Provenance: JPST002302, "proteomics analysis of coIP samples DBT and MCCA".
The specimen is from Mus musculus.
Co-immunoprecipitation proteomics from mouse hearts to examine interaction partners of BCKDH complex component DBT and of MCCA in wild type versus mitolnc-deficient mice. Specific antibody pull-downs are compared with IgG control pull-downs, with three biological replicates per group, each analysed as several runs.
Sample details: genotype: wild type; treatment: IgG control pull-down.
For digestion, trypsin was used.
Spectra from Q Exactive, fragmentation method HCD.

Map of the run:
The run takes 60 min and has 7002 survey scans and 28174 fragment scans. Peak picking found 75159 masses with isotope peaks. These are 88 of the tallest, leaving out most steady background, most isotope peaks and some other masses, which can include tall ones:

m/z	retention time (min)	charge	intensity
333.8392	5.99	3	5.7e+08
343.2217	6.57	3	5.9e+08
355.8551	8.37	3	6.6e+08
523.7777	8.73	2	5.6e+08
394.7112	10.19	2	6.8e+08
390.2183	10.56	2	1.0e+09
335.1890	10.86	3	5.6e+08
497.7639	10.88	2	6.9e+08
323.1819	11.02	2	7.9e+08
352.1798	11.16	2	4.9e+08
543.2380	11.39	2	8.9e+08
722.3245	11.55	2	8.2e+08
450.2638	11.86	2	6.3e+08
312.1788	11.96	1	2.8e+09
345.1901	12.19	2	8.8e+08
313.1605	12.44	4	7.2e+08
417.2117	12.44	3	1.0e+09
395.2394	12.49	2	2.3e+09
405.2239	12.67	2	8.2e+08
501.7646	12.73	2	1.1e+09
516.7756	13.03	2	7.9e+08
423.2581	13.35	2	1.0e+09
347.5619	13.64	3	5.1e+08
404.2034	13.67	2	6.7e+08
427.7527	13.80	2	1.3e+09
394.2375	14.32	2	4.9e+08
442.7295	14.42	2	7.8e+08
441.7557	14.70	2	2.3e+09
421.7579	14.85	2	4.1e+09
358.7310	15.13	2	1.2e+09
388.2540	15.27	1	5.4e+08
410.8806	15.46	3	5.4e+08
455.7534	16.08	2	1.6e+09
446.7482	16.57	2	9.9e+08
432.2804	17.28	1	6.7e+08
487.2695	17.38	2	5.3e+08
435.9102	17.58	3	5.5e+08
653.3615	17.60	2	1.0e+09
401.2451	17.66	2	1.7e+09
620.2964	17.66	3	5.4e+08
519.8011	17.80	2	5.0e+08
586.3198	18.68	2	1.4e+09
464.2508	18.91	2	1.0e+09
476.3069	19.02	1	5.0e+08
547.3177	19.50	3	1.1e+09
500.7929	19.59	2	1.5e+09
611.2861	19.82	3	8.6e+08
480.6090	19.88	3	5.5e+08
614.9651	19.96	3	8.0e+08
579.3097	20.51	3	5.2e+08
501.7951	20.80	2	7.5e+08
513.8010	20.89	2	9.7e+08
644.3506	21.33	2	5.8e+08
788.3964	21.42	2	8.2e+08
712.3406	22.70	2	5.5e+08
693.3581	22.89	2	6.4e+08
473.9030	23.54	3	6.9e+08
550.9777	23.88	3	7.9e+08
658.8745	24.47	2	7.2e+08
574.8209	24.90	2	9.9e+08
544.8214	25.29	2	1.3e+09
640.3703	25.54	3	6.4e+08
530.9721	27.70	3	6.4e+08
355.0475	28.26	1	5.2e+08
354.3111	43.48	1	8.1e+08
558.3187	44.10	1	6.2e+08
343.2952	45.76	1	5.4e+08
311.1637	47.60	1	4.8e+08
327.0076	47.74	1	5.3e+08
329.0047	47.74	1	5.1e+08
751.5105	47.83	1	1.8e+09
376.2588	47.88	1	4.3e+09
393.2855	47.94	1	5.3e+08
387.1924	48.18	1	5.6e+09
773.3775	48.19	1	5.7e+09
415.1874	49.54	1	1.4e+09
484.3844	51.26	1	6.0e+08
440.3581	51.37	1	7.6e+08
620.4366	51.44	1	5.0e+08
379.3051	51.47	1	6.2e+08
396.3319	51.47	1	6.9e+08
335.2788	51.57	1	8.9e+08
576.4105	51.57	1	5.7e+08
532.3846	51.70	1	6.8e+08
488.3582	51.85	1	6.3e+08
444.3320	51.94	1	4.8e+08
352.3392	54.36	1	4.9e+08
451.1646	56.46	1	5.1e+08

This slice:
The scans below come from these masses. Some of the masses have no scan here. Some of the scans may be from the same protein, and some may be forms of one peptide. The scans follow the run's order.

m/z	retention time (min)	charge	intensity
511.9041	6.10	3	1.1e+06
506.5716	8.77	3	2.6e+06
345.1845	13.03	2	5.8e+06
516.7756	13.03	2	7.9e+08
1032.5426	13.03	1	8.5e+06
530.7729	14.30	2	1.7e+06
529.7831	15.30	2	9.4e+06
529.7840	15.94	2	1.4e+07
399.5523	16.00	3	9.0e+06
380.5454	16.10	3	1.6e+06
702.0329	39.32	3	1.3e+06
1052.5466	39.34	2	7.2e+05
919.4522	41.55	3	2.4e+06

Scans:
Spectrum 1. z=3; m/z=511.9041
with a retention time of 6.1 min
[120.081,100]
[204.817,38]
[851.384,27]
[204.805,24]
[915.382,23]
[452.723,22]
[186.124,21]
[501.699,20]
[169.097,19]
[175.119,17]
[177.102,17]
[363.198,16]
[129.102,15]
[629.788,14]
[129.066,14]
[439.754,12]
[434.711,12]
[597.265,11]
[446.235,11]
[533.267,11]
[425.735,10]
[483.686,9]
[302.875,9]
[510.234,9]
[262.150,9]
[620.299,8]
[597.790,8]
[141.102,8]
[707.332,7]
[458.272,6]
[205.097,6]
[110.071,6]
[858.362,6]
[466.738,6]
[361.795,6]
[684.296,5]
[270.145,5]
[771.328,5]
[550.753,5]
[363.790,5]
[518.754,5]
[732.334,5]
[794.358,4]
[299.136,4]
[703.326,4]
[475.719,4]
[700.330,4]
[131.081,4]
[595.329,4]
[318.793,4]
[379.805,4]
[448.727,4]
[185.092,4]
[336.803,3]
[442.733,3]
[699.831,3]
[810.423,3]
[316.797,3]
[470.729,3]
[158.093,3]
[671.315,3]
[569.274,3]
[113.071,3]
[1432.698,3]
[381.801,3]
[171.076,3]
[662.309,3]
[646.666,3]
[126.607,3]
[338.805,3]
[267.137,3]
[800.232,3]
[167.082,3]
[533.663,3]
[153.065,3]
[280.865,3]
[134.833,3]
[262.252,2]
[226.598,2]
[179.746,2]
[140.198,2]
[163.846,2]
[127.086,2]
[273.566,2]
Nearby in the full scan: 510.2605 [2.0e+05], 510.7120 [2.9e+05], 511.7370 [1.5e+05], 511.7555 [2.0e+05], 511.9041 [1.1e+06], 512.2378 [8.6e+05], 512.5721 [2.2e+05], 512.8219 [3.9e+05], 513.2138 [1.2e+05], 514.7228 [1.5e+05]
Candidate sequences: {"AGFGTK(+57.02)GSSSSM(+15.99)TSR": 0.90}
Protein: Desmin (Des, P31001)
Peak annotations: immonium F = 120.08, b(2) = 129.07, y(1)-17 = 158.09, y(1) = 175.12, y(2) = 262.15, y(5)-64^2 = 267.14, y(5)^2 = 299.14, y(3) = 363.20, y(4)-64 = 446.24, y(4) = 510.23, y(10)-64^2 = 518.75, y(5)-64 = 533.27, y(10)^2 = 550.75, y(5) = 597.27, y(12)-64^2 = 597.79, y(6)-64 = 620.30, y(12)^2 = 629.79, y(6) = 684.30, y(13)^2 = 703.33, y(7)-64 = 707.33, y(7) = 771.33, y(8)-64 = 794.36, y(9)-64 = 851.38, y(8) = 858.36, y(9) = 915.38

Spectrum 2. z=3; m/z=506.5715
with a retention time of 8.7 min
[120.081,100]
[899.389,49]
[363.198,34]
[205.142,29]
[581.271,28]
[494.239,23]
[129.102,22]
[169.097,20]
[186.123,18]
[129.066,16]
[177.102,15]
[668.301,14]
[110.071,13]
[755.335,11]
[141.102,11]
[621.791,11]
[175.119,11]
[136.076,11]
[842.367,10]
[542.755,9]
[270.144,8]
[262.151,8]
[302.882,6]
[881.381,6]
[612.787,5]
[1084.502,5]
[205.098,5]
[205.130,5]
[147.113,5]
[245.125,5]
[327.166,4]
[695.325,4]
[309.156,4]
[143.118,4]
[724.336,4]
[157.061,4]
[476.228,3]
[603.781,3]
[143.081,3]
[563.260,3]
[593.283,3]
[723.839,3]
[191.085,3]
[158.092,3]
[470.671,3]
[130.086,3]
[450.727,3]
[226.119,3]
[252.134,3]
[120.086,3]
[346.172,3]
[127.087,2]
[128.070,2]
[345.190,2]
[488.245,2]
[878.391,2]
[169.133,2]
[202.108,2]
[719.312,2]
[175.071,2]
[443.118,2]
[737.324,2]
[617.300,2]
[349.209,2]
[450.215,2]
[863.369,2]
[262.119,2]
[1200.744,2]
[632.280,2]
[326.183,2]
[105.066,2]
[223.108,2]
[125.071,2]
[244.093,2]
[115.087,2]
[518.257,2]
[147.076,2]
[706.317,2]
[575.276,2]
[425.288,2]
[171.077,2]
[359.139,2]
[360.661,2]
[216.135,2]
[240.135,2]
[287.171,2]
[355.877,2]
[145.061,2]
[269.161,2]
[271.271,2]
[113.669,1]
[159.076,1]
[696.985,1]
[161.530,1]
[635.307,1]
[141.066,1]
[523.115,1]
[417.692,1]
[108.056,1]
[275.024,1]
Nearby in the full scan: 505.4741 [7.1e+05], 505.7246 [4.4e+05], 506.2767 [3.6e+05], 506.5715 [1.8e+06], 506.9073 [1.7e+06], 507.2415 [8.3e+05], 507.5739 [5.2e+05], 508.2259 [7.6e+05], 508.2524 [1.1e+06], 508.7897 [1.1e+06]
Compared with scan 1, the neutral mass is about 16.00 Da lighter. Recurring here: scan 1's b(2), y(1), y(2) and y(3). Moved by the same mass: that scan's y(4) to 494.24, y(5) to 581.27, y(6) to 668.30, y(7) to 755.34, y(8) to 842.37.
Candidate sequences: {"AGFGTK(+57.02)GSSSSMTSR": 0.90}
Protein: Desmin (Des, P31001)
Peak annotations: immonium F = 120.08, b(2) = 129.07, int GT-18 = 141.07, int GS = 145.06, int SS-28 = 147.08, int SS-18 = 157.06, y(1)-17 = 158.09, int GT = 159.08, int SS = 175.07, y(1) = 175.12, int GF-28 = 177.10, int GF = 205.10, y(2)-17 = 245.13, int GFG = 262.12, y(2) = 262.15, int TK(+57.02)-18 = 269.16, int TK(+57.02) = 287.17, y(3)-18 = 345.19, y(3)-17 = 346.17, y(3) = 363.20, y(4)-18 = 476.23, y(4) = 494.24, y(10)^2 = 542.76, y(5)-18 = 563.26, y(5) = 581.27, y(11)^2 = 593.28, y(12)-18^2 = 612.79, y(12)^2 = 621.79, y(6) = 668.30, y(13)^2 = 695.33, y(14)^2 = 723.84, y(14)^2 13C = 724.34, y(7)-18 = 737.32, y(7) = 755.34, y(8) = 842.37, y(9)-18 = 881.38, y(9) = 899.39, y(10) = 1084.50

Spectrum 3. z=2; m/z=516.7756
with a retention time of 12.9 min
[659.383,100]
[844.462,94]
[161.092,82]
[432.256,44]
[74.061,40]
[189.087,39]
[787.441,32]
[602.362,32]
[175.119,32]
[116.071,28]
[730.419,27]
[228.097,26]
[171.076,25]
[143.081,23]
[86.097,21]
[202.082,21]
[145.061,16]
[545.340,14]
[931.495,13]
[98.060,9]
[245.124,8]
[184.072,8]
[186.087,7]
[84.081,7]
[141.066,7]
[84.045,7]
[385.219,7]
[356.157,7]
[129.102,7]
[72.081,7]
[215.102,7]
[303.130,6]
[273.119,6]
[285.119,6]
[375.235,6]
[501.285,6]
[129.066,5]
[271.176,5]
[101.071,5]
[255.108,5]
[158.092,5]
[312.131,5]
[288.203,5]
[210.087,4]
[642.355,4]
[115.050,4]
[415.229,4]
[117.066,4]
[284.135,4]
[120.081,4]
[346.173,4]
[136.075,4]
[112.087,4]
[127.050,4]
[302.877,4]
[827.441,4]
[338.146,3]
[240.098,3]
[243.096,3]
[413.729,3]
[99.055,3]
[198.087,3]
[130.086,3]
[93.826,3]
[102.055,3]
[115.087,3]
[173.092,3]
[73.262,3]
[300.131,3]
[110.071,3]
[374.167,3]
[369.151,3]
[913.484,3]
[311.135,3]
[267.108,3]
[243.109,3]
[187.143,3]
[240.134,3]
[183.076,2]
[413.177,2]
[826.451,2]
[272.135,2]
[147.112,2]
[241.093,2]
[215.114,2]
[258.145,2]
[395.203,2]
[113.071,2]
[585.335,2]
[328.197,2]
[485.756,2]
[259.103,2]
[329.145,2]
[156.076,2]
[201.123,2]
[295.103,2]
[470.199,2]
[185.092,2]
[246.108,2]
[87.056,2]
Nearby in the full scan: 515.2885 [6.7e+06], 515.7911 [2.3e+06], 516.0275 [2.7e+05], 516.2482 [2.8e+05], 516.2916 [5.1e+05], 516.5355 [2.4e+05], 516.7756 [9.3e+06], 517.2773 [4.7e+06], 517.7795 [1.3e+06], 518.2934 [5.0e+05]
Candidate sequences: {"TSGGAGGLGSLR": 0.99}
Protein: Desmin (Des, P31001)
Peak annotations: a(1) = 74.06, immonium L/I = 86.10, int GG-28 = 87.06, int GA-28 = 101.07, immonium R-17 = 112.09, int GG = 115.05, int SG-28 = 117.07, int SG-18 = 127.05, int GA = 129.07, int SG = 145.06, y(1)-17 = 158.09, a(2) = 161.09, b(2)-18 = 171.08, y(1) = 175.12, int SGG-18 = 184.07, int GGA = 186.09, b(2) = 189.09, int SL = 201.12, int SGG = 202.08, b(3)-18 = 228.10, int LGS-18 = 240.13, int GGAG = 243.11, b(3) = 246.11, int LGS = 258.15, y(2)-17 = 271.18, int SGGA = 273.12, b(4)-18 = 285.12, y(2) = 288.20, b(4) = 303.13, a(5) = 346.17, b(5)-18 = 356.16, b(5) = 374.17, y(3) = 375.24, y(9)-18^2 = 385.22, b(6)-18 = 413.18, y(10)-18^2 = 413.73, y(4)-17 = 415.23, y(4) = 432.26, b(7)-18 = 470.20, y(5) = 545.34, y(6)-17 = 585.34, y(6) = 602.36, y(7)-17 = 642.36, y(7) = 659.38, y(8) = 730.42, y(9) = 787.44, y(10)-18 = 826.45, y(10)-17 = 827.44, y(10) = 844.46, y(11)-18 = 913.48, y(11) = 931.50

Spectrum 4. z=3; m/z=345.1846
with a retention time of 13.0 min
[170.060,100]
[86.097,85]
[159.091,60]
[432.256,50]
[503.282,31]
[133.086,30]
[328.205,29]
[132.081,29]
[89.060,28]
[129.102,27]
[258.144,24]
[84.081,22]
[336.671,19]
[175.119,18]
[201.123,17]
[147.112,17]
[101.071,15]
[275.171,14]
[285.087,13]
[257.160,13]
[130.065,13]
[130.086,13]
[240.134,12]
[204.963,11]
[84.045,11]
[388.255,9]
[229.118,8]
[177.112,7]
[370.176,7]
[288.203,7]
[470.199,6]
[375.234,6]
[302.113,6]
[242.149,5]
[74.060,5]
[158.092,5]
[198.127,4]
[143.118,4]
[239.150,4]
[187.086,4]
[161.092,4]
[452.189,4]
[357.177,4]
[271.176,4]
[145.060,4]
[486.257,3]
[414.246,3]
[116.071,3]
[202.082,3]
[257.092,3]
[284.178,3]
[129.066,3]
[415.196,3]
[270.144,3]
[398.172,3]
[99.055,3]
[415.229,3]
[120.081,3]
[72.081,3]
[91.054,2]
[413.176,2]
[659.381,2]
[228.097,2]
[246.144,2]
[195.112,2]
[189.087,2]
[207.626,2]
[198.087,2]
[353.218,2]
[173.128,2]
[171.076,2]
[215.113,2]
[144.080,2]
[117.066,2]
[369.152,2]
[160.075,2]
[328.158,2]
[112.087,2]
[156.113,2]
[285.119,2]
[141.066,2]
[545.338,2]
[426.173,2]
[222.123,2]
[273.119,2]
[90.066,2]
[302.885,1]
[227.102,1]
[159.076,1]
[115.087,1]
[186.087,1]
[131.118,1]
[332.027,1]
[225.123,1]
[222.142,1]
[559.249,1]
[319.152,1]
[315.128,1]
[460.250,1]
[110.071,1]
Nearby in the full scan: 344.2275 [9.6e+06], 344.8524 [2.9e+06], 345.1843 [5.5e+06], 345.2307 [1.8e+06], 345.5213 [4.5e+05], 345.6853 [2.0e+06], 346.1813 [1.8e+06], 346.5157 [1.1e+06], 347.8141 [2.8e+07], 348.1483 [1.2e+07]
Candidate sequences: {"TSGGAGGLGSLR as its M+1 isotope": 0.90}
Protein: Desmin (Des, P31001)
Peak annotations: a(1) = 74.06, immonium L/I = 86.10, immonium R-17 = 112.09, y(1)-17 = 158.09, a(2) = 161.09, b(2)-18 = 171.08, y(1) = 175.12, int GGA = 186.09, b(2) = 189.09, int SGG = 202.08, y(4)-18^2 = 207.63, b(3)-18 = 228.10, int LGS-18 = 240.13, int LGS = 258.14, y(2)-17 = 271.18, int SGGA = 273.12, b(4)-18 = 285.12, y(2) = 288.20, y(3) = 375.23, b(6)-18 = 413.18, y(4)-18 = 414.25, y(4)-17 = 415.23, y(4) = 432.26, b(7)-18 = 470.20, y(5) = 545.34, y(7) = 659.38

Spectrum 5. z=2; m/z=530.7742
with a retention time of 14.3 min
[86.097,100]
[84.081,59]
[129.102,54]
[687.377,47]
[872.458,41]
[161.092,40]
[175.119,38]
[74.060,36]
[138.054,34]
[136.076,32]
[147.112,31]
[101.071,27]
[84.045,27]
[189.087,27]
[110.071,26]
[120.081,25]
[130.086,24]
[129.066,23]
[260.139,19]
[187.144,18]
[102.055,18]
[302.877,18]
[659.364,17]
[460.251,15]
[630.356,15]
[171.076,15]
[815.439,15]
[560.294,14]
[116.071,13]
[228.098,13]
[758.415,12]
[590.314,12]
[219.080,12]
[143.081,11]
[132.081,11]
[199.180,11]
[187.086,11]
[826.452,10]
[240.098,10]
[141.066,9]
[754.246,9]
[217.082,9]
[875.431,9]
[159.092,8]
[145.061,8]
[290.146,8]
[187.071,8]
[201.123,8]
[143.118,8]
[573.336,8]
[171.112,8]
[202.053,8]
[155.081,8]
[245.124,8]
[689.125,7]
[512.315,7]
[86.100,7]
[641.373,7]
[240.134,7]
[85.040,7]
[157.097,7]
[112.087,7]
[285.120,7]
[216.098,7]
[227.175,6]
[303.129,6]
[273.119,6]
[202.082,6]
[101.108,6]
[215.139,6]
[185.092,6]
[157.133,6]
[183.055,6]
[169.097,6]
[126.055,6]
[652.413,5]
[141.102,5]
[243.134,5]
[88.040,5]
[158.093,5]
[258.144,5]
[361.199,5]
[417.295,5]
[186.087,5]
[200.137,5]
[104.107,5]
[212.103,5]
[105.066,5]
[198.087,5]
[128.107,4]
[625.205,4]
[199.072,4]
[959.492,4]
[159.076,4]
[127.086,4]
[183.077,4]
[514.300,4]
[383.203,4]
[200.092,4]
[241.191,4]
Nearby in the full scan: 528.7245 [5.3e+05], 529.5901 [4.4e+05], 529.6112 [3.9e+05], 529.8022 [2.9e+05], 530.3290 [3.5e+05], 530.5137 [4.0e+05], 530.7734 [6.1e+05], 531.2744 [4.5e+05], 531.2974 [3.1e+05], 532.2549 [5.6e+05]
Compared with scan 3, this peptide measures about 28.00 Da heavier. The peaks in common include scan 3's b(2), b(4) and y(1). Shifted by that mass: that scan's y(4) to 460.25, y(5) to 573.34, y(6) to 630.36, y(7) to 687.38, y(8) to 758.42.
Candidate sequences: {"TSGGAGGLGS(+27.99)LR": 0.85, "something unlisted": 0.15}
Protein: Desmin (Des, P31001)
Peak annotations: a(1) = 74.06, immonium L/I = 86.10, immonium R-17 = 112.09, y(1)-17 = 158.09, a(2) = 161.09, b(2)-18 = 171.08, y(1) = 175.12, int GGA = 186.09, b(2) = 189.09, int SGG = 202.08, b(3)-18 = 228.10, int SGGA = 273.12, b(4)-18 = 285.12, b(4) = 303.13, y(4) = 460.25, y(5) = 573.34, y(6) = 630.36, y(7) = 687.38, y(8) = 758.42, y(9) = 815.44, y(10) = 872.46, y(11) = 959.49

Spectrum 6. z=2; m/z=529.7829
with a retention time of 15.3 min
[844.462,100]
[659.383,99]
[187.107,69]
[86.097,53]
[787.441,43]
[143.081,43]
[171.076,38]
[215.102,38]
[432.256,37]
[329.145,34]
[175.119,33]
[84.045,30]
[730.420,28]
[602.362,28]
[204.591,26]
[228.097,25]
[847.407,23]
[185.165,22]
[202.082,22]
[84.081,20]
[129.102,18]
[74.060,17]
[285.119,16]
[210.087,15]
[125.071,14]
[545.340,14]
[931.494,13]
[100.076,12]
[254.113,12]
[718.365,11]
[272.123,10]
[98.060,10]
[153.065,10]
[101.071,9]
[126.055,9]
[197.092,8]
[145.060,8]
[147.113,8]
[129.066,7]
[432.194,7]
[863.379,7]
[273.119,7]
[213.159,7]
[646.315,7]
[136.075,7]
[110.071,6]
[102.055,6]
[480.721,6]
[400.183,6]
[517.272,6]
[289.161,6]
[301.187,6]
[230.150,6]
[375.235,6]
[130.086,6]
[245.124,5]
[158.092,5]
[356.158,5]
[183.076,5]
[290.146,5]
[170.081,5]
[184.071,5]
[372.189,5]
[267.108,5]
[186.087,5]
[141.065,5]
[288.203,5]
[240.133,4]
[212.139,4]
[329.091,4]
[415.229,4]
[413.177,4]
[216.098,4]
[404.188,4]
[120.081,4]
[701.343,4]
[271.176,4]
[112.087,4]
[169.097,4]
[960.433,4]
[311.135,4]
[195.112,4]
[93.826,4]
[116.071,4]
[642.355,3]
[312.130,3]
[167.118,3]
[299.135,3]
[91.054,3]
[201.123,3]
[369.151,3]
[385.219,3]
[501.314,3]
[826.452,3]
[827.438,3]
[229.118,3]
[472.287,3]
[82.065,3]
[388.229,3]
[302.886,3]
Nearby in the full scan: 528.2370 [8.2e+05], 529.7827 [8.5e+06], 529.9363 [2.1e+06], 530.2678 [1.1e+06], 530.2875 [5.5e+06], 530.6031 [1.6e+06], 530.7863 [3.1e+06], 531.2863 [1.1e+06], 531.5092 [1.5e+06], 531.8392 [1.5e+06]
Relative to scan 3, this peptide measures about 26.01 Da heavier. Recurring here: scan 3's y(4), y(5), y(6), y(7), y(8), y(9), y(10) and y(11). Moved by the same mass: scan 3's b(2) to 215.10, b(3) to 272.12, b(4) to 329.15, b(5) to 400.18.
Candidate sequences: {"(+26.02)-TSGGAGGLGSLR": 0.75, "something unlisted": 0.25}
Protein: Desmin (Des, P31001), if the peptide is right
Peak annotations: immonium T = 74.06, immonium L/I = 86.10, a(1) = 100.08, int GA-28 = 101.07, immonium R-17 = 112.09, int GA = 129.07, int SG = 145.06, y(1)-17 = 158.09, y(1) = 175.12, int SGG-18 = 184.07, int GGA = 186.09, a(2) = 187.11, b(2)-18 = 197.09, int SL = 201.12, int SGG = 202.08, b(2) = 215.10, b(3)-18 = 254.11, y(2)-17 = 271.18, b(3) = 272.12, int SGGA = 273.12, y(2) = 288.20, b(4)-18 = 311.14, b(4) = 329.15, a(5) = 372.19, y(3) = 375.24, y(9)-18^2 = 385.22, b(5) = 400.18, y(4)-17 = 415.23, y(4) = 432.26, y(5) = 545.34, y(6) = 602.36, y(7)-17 = 642.36, y(7) = 659.38, y(8) = 730.42, y(9) = 787.44, y(10)-18 = 826.45, y(10)-17 = 827.44, y(10) = 844.46, y(11) = 931.49

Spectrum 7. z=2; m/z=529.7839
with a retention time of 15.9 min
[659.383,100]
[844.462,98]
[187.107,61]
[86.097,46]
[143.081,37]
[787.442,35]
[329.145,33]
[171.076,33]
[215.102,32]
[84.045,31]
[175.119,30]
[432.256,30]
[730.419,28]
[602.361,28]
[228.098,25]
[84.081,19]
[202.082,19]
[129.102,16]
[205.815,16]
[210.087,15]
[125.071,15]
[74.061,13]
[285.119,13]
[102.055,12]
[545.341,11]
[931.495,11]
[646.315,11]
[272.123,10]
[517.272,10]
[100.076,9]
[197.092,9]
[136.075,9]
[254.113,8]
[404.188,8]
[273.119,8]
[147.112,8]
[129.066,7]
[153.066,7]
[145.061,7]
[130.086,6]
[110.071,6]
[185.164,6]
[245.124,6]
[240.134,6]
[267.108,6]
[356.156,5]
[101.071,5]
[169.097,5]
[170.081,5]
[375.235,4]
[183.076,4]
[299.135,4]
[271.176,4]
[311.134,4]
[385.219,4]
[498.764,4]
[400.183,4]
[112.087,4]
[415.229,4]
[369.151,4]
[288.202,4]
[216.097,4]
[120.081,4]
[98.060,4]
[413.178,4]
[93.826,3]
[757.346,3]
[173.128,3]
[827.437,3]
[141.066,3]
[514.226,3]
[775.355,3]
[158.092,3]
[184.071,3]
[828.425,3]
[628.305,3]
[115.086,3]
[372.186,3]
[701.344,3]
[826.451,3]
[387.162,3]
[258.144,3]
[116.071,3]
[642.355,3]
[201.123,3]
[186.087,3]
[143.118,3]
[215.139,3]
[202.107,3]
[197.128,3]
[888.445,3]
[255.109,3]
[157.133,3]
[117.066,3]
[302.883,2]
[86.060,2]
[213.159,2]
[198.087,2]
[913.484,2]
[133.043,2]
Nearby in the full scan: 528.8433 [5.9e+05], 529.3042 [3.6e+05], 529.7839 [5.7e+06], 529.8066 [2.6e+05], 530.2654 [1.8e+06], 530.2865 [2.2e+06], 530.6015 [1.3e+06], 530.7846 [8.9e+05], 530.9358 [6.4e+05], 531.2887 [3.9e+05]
Compared with scan 3, the neutral mass is about 26.02 Da heavier. The peaks in common include scan 3's y(4), y(5), y(6), y(7), y(8), y(9), y(10) and y(11). Moved by the same mass: scan 3's b(2) to 215.10, b(3) to 272.12, b(4) to 329.15, b(5) to 400.18.
Candidate sequences: {"(+26.02)-TSGGAGGLGSLR": 0.80, "something unlisted": 0.20}
Protein: Desmin (Des, P31001), if the peptide is right
Peak annotations: immonium T = 74.06, immonium L/I = 86.10, a(1) = 100.08, int GA-28 = 101.07, immonium R-17 = 112.09, int SG-28 = 117.07, int GA = 129.07, int SG = 145.06, y(1)-17 = 158.09, int SL-28 = 173.13, y(1) = 175.12, int SGG-18 = 184.07, int GGA = 186.09, a(2) = 187.11, b(2)-18 = 197.09, int SL = 201.12, int SGG = 202.08, b(2) = 215.10, int LGS-18 = 240.13, b(3)-18 = 254.11, int LGS = 258.14, y(2)-17 = 271.18, b(3) = 272.12, int SGGA = 273.12, y(2) = 288.20, b(4)-18 = 311.13, b(4) = 329.15, a(5) = 372.19, y(3) = 375.24, y(9)-18^2 = 385.22, b(5) = 400.18, y(4)-17 = 415.23, y(4) = 432.26, b(7) = 514.23, y(5) = 545.34, y(6) = 602.36, y(7)-17 = 642.36, y(7) = 659.38, y(8) = 730.42, y(9) = 787.44, y(10)-18 = 826.45, y(10)-17 = 827.44, y(10) = 844.46, y(11)-18 = 913.48, y(11) = 931.50

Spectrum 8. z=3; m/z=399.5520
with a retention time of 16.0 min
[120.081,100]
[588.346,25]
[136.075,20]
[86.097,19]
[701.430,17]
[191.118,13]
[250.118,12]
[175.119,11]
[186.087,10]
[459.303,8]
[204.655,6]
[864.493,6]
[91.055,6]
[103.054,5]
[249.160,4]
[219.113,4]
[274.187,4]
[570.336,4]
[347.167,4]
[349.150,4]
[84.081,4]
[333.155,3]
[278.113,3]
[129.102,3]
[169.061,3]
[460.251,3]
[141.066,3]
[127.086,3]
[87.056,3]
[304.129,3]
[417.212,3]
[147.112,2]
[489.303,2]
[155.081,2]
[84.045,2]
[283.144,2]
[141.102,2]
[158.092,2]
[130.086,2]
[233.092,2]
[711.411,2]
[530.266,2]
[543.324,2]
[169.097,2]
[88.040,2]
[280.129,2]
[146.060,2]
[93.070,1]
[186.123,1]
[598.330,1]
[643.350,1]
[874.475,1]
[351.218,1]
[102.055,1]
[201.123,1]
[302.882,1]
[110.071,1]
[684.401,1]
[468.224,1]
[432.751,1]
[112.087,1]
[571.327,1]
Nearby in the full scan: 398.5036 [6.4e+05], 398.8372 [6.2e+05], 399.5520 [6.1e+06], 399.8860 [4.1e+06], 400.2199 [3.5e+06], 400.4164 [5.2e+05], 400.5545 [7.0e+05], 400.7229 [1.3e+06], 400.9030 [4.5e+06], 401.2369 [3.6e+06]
Candidate sequences: {"FANYIEK(+57.02)VR": 0.75, "something unlisted": 0.25}
Protein: Desmin (Des, P31001), if the peptide is right
Peak annotations: immonium E-18 = 84.05, immonium L/I = 86.10, immonium N = 87.06, immonium E = 102.06, immonium R-17 = 112.09, immonium F = 120.08, immonium Y = 136.08, y(1)-17 = 158.09, y(1) = 175.12, int AN = 186.09, a(2) = 191.12, b(2) = 219.11, int NY-28 = 250.12, y(2) = 274.19, int NY = 278.11, b(3) = 333.16, int ANY = 349.15, y(5)^2 = 351.22, y(6)^2 = 432.75, y(3) = 459.30, y(4)-18 = 570.34, y(4) = 588.35, y(5)-17 = 684.40, y(5) = 701.43, y(6) = 864.49

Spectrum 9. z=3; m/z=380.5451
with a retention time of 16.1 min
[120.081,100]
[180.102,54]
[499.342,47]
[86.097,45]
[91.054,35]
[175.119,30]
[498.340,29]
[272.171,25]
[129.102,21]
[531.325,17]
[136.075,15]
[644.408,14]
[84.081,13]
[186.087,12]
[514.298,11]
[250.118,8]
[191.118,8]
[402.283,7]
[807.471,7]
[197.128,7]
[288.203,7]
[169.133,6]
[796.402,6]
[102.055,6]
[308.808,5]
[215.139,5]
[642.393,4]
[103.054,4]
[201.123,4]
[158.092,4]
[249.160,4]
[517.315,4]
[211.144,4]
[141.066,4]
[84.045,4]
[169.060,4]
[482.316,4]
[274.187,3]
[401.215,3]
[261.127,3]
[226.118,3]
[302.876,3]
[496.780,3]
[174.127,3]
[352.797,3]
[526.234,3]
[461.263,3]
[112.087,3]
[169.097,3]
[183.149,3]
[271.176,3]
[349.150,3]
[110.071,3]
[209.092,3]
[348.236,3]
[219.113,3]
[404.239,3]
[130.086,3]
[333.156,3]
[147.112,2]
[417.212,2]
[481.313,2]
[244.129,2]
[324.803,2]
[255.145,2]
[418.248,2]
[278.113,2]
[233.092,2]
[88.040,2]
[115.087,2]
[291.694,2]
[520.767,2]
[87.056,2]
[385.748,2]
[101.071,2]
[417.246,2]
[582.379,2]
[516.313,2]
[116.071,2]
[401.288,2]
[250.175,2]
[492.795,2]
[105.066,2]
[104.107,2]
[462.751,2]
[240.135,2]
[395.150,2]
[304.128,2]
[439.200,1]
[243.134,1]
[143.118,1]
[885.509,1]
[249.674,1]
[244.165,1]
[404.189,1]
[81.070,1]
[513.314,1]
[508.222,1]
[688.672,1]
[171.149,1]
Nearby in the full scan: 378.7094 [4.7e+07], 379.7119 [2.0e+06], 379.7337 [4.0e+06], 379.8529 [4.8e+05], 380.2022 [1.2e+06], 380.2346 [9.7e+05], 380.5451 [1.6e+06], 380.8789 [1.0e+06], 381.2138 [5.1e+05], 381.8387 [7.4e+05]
Candidate sequences: {"FANYIEKVR": 0.99}
Protein: Desmin (Des, P31001)
Peak annotations: immonium E-18 = 84.05, immonium K-17 = 84.08, immonium L/I = 86.10, immonium N = 87.06, immonium E = 102.06, immonium R-17 = 112.09, immonium F = 120.08, immonium Y = 136.08, y(1)-17 = 158.09, y(1) = 175.12, a(2) = 191.12, b(2) = 219.11, y(2) = 274.19, b(3) = 333.16, int ANY = 349.15, y(3) = 402.28, y(6)^2 = 404.24, y(7)^2 = 461.26, y(8)^2 = 496.78, y(4)-18 = 513.31, y(4)-17 = 514.30, y(4) = 531.33, y(5) = 644.41, y(6) = 807.47

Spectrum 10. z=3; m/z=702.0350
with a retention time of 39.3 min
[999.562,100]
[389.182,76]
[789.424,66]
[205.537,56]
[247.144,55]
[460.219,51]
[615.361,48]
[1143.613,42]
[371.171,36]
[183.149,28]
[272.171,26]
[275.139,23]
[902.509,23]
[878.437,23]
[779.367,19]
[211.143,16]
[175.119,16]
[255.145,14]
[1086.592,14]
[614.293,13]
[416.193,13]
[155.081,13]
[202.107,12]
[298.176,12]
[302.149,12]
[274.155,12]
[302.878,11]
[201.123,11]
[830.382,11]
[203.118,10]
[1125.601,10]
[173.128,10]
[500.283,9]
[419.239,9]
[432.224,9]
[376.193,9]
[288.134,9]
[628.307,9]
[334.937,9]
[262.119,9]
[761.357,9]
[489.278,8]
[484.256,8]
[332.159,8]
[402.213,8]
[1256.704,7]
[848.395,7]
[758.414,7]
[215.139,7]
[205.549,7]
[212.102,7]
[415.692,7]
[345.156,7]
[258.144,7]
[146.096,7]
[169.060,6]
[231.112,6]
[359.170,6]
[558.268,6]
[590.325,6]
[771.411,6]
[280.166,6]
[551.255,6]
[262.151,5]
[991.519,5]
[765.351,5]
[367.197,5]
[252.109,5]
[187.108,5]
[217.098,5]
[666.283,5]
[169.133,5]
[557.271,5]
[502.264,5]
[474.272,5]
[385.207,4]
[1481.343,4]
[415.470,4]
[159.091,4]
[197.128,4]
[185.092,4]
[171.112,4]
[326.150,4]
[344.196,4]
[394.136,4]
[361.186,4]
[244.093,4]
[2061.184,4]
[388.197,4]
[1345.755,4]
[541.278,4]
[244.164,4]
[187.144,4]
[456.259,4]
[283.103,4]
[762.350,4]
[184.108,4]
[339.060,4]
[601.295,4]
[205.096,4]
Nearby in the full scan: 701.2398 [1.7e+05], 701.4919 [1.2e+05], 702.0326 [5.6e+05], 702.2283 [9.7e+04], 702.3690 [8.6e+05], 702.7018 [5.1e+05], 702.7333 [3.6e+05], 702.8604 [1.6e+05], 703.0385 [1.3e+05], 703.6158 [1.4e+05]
Candidate sequences: {"(+26.02)-TFGGAPGFSLGSPLSSPVFPR": 0.90}
Protein: Desmin (Des, P31001)
Peak annotations: int PG = 155.08, int PV-28 = 169.13, int LG = 171.11, int SL-28 = 173.13, y(1) = 175.12, int PL-28 = 183.15, int SP = 185.09, int PV = 197.13, int SL = 201.12, int FG = 205.10, int PL = 211.14, a(2) = 247.14, y(2)-17 = 255.15, int SLG = 258.14, int FGG = 262.12, y(2) = 272.17, b(2) = 275.14, int SPL-18 = 280.17, int SPL = 298.18, int PGF = 302.15, b(3) = 332.16, int PVF = 344.20, a(4) = 361.19, b(4)-18 = 371.17, int SPLS = 385.21, b(4) = 389.18, y(3)-17 = 402.21, y(3) = 419.24, a(5) = 432.22, b(5) = 460.22, y(9)^2 = 500.28, int PGFSL = 502.26, b(6) = 557.27, b(7) = 614.29, y(5) = 615.36, b(8) = 761.36, y(7)-18 = 771.41, y(7) = 789.42, b(9)-18 = 830.38, b(9) = 848.40, y(8) = 902.51, y(9) = 999.56, y(10) = 1086.59, y(11)-18 = 1125.60, y(11) = 1143.61, y(12) = 1256.70

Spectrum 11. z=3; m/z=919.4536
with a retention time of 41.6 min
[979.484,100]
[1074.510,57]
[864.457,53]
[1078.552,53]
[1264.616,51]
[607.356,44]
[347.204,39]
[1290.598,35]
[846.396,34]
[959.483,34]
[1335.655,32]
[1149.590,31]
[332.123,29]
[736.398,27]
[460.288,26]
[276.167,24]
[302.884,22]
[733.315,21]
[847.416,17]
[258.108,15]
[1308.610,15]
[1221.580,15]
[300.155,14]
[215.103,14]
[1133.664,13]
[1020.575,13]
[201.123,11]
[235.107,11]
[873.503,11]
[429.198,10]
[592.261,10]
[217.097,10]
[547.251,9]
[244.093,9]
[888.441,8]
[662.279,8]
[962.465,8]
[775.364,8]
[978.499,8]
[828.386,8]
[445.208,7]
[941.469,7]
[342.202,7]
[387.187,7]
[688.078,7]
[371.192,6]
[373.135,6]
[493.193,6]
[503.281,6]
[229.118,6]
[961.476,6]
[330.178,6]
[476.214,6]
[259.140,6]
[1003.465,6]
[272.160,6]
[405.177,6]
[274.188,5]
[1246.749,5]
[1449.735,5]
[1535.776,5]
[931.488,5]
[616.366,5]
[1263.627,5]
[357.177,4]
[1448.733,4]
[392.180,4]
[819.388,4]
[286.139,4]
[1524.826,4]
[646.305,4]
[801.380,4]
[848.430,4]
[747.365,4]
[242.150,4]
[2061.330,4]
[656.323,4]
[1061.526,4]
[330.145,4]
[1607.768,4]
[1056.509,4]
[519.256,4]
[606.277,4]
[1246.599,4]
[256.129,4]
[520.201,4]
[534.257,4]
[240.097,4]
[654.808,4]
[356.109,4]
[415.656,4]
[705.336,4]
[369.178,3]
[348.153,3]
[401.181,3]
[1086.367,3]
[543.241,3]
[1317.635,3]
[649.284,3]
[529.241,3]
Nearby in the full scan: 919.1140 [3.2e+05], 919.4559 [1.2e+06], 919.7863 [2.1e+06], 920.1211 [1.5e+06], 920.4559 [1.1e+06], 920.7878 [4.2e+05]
Candidate sequences: {"APSYGAGELLDFSLADAVN(+0.98)QEFLATR": 0.98}
Protein: Desmin (Des, P31001)
Peak annotations: int SL = 201.12, int VN(+0.98) = 215.10, int FS-18 = 217.10, int LD = 229.12, int FS = 235.11, int QE-18 = 240.10, int N(+0.98)Q = 244.09, b(3) = 256.13, int QE = 258.11, y(2)-17 = 259.14, int SLA = 272.16, y(2) = 276.17, int DAV = 286.14, int GEL = 300.16, int PSY-18 = 330.15, y(3)-17 = 330.18, int LLD = 342.20, y(3) = 347.20, int PSY = 348.15, int ADAV = 357.18, int AGEL = 371.19, int N(+0.98)QE = 373.14, int SLAD = 387.19, b(4)-18 = 401.18, int QEF = 405.18, y(4) = 460.29, b(5) = 476.21, a(6) = 519.26, int N(+0.98)QEF = 520.20, b(6)-18 = 529.24, b(6) = 547.25, y(5) = 607.36, b(8) = 733.32, y(6) = 736.40, b(9)-18 = 828.39, b(9) = 846.40, y(7) = 864.46, a(10) = 931.49, b(10)-18 = 941.47, b(10) = 959.48, y(8)-18 = 961.48, y(8)-17 = 962.47, y(8) = 979.48, b(11)-18 = 1056.51, y(9)-17 = 1061.53, b(11) = 1074.51, y(9) = 1078.55, y(10) = 1149.59, b(12) = 1221.58, y(11)-18 = 1246.60, y(11) = 1264.62, b(13)-18 = 1290.60, b(13) = 1308.61, y(12)-18 = 1317.64, y(12) = 1335.66, y(13) = 1448.73, y(13) 13C = 1449.74, y(14) = 1535.78, b(16) = 1607.77

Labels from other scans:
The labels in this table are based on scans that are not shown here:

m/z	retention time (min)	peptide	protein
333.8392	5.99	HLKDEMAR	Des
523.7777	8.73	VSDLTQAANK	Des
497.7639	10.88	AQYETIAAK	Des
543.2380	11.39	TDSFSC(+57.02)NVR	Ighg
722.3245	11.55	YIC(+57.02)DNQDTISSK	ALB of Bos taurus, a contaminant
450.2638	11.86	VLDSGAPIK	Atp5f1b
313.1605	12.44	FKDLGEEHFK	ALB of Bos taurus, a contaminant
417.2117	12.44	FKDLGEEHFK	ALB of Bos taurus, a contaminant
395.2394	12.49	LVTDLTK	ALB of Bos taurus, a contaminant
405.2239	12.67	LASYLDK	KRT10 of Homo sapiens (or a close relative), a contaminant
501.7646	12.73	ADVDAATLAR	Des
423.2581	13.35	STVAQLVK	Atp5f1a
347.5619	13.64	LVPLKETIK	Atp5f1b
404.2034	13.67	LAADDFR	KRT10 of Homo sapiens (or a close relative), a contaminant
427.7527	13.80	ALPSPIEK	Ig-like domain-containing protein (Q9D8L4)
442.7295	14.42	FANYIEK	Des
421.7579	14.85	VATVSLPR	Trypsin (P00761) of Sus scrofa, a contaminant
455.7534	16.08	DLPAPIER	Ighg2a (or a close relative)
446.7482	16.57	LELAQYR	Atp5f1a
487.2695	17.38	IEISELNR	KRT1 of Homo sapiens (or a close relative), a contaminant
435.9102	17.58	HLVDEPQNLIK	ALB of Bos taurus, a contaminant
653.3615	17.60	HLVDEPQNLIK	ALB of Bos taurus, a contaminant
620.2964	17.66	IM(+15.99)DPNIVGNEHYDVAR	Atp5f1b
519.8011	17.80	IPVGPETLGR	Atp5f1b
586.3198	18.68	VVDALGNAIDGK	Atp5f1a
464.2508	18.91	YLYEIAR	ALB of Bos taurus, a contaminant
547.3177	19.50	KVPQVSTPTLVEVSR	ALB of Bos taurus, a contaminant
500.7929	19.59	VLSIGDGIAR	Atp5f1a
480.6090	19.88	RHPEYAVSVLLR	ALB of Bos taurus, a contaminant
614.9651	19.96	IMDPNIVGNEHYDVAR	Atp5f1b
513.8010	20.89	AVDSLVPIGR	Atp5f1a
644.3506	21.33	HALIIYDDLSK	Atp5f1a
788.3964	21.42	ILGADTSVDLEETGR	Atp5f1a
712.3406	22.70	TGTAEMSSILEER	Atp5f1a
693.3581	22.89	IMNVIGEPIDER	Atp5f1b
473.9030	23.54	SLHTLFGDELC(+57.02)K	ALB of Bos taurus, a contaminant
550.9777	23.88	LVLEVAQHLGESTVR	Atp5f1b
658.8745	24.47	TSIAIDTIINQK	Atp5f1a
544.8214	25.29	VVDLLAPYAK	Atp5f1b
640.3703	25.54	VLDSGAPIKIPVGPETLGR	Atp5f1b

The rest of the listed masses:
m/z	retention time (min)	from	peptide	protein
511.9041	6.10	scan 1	AGFGTK(+57.02)GSSSSM(+15.99)TSR	Des
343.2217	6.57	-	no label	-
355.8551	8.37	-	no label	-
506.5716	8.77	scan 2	AGFGTK(+57.02)GSSSSMTSR	Des
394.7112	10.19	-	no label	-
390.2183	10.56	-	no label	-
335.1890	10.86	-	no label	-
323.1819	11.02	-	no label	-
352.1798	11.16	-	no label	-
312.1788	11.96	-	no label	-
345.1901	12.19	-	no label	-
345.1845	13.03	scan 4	TSGGAGGLGSLR as its M+1 isotope	Des
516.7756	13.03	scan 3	TSGGAGGLGSLR	Des
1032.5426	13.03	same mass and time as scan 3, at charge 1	TSGGAGGLGSLR	Des
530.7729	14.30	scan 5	TSGGAGGLGS(+27.99)LR	Des
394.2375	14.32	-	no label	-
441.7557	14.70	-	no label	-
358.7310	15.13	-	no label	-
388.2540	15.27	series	probably an ethoxylated polymer, in a series with steps of C2H4O	-
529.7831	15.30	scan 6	(+26.02)-TSGGAGGLGSLR (uncertain)	Des, if the peptide is right
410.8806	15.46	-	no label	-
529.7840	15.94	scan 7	(+26.02)-TSGGAGGLGSLR (uncertain)	Des, if the peptide is right
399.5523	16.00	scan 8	FANYIEK(+57.02)VR (uncertain)	Des, if the peptide is right
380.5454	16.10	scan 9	FANYIEKVR	Des
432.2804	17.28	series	probably an ethoxylated polymer, in a series with steps of C2H4O	-
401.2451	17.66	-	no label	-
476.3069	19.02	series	probably an ethoxylated polymer, in a series with steps of C2H4O	-
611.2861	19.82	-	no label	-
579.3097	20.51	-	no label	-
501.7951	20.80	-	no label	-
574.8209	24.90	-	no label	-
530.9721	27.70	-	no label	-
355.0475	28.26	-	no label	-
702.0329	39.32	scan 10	(+26.02)-TFGGAPGFSLGSPLSSPVFPR	Des
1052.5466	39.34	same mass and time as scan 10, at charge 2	(+26.02)-TFGGAPGFSLGSPLSSPVFPR	Des
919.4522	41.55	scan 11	APSYGAGELLDFSLADAVN(+0.98)QEFLATR	Des
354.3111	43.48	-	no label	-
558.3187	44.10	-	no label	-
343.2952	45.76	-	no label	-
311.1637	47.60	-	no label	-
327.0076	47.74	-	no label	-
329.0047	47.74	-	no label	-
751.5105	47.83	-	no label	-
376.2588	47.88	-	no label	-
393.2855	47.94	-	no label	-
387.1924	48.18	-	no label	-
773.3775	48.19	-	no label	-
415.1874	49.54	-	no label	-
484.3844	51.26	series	probably an ethoxylated polymer, in a series with steps of C2H4O	-
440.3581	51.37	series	probably an ethoxylated polymer, in a series with steps of C2H4O	-
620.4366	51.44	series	probably an ethoxylated polymer, in a series with steps of C2H4O	-
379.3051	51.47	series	probably an ethoxylated polymer, in a series with steps of C2H4O	-
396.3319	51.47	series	probably an ethoxylated polymer, in a series with steps of C2H4O	-
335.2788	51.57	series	probably an ethoxylated polymer, in a series with steps of C2H4O	-
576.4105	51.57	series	probably an ethoxylated polymer, in a series with steps of C2H4O	-
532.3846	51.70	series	probably an ethoxylated polymer, in a series with steps of C2H4O	-
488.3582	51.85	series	probably an ethoxylated polymer, in a series with steps of C2H4O	-
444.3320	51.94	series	probably an ethoxylated polymer, in a series with steps of C2H4O	-
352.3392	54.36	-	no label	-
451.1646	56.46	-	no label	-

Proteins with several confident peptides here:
- Scans 1, 2, 3, 4, 5, 9, 10 and 11: 5 peptides of Desmin (Des, P31001). These scans cover residues 17-52, 59-70, 79-104 and 118-126 of its 469 residues. Scans 6, 7 and 8 may belong here too.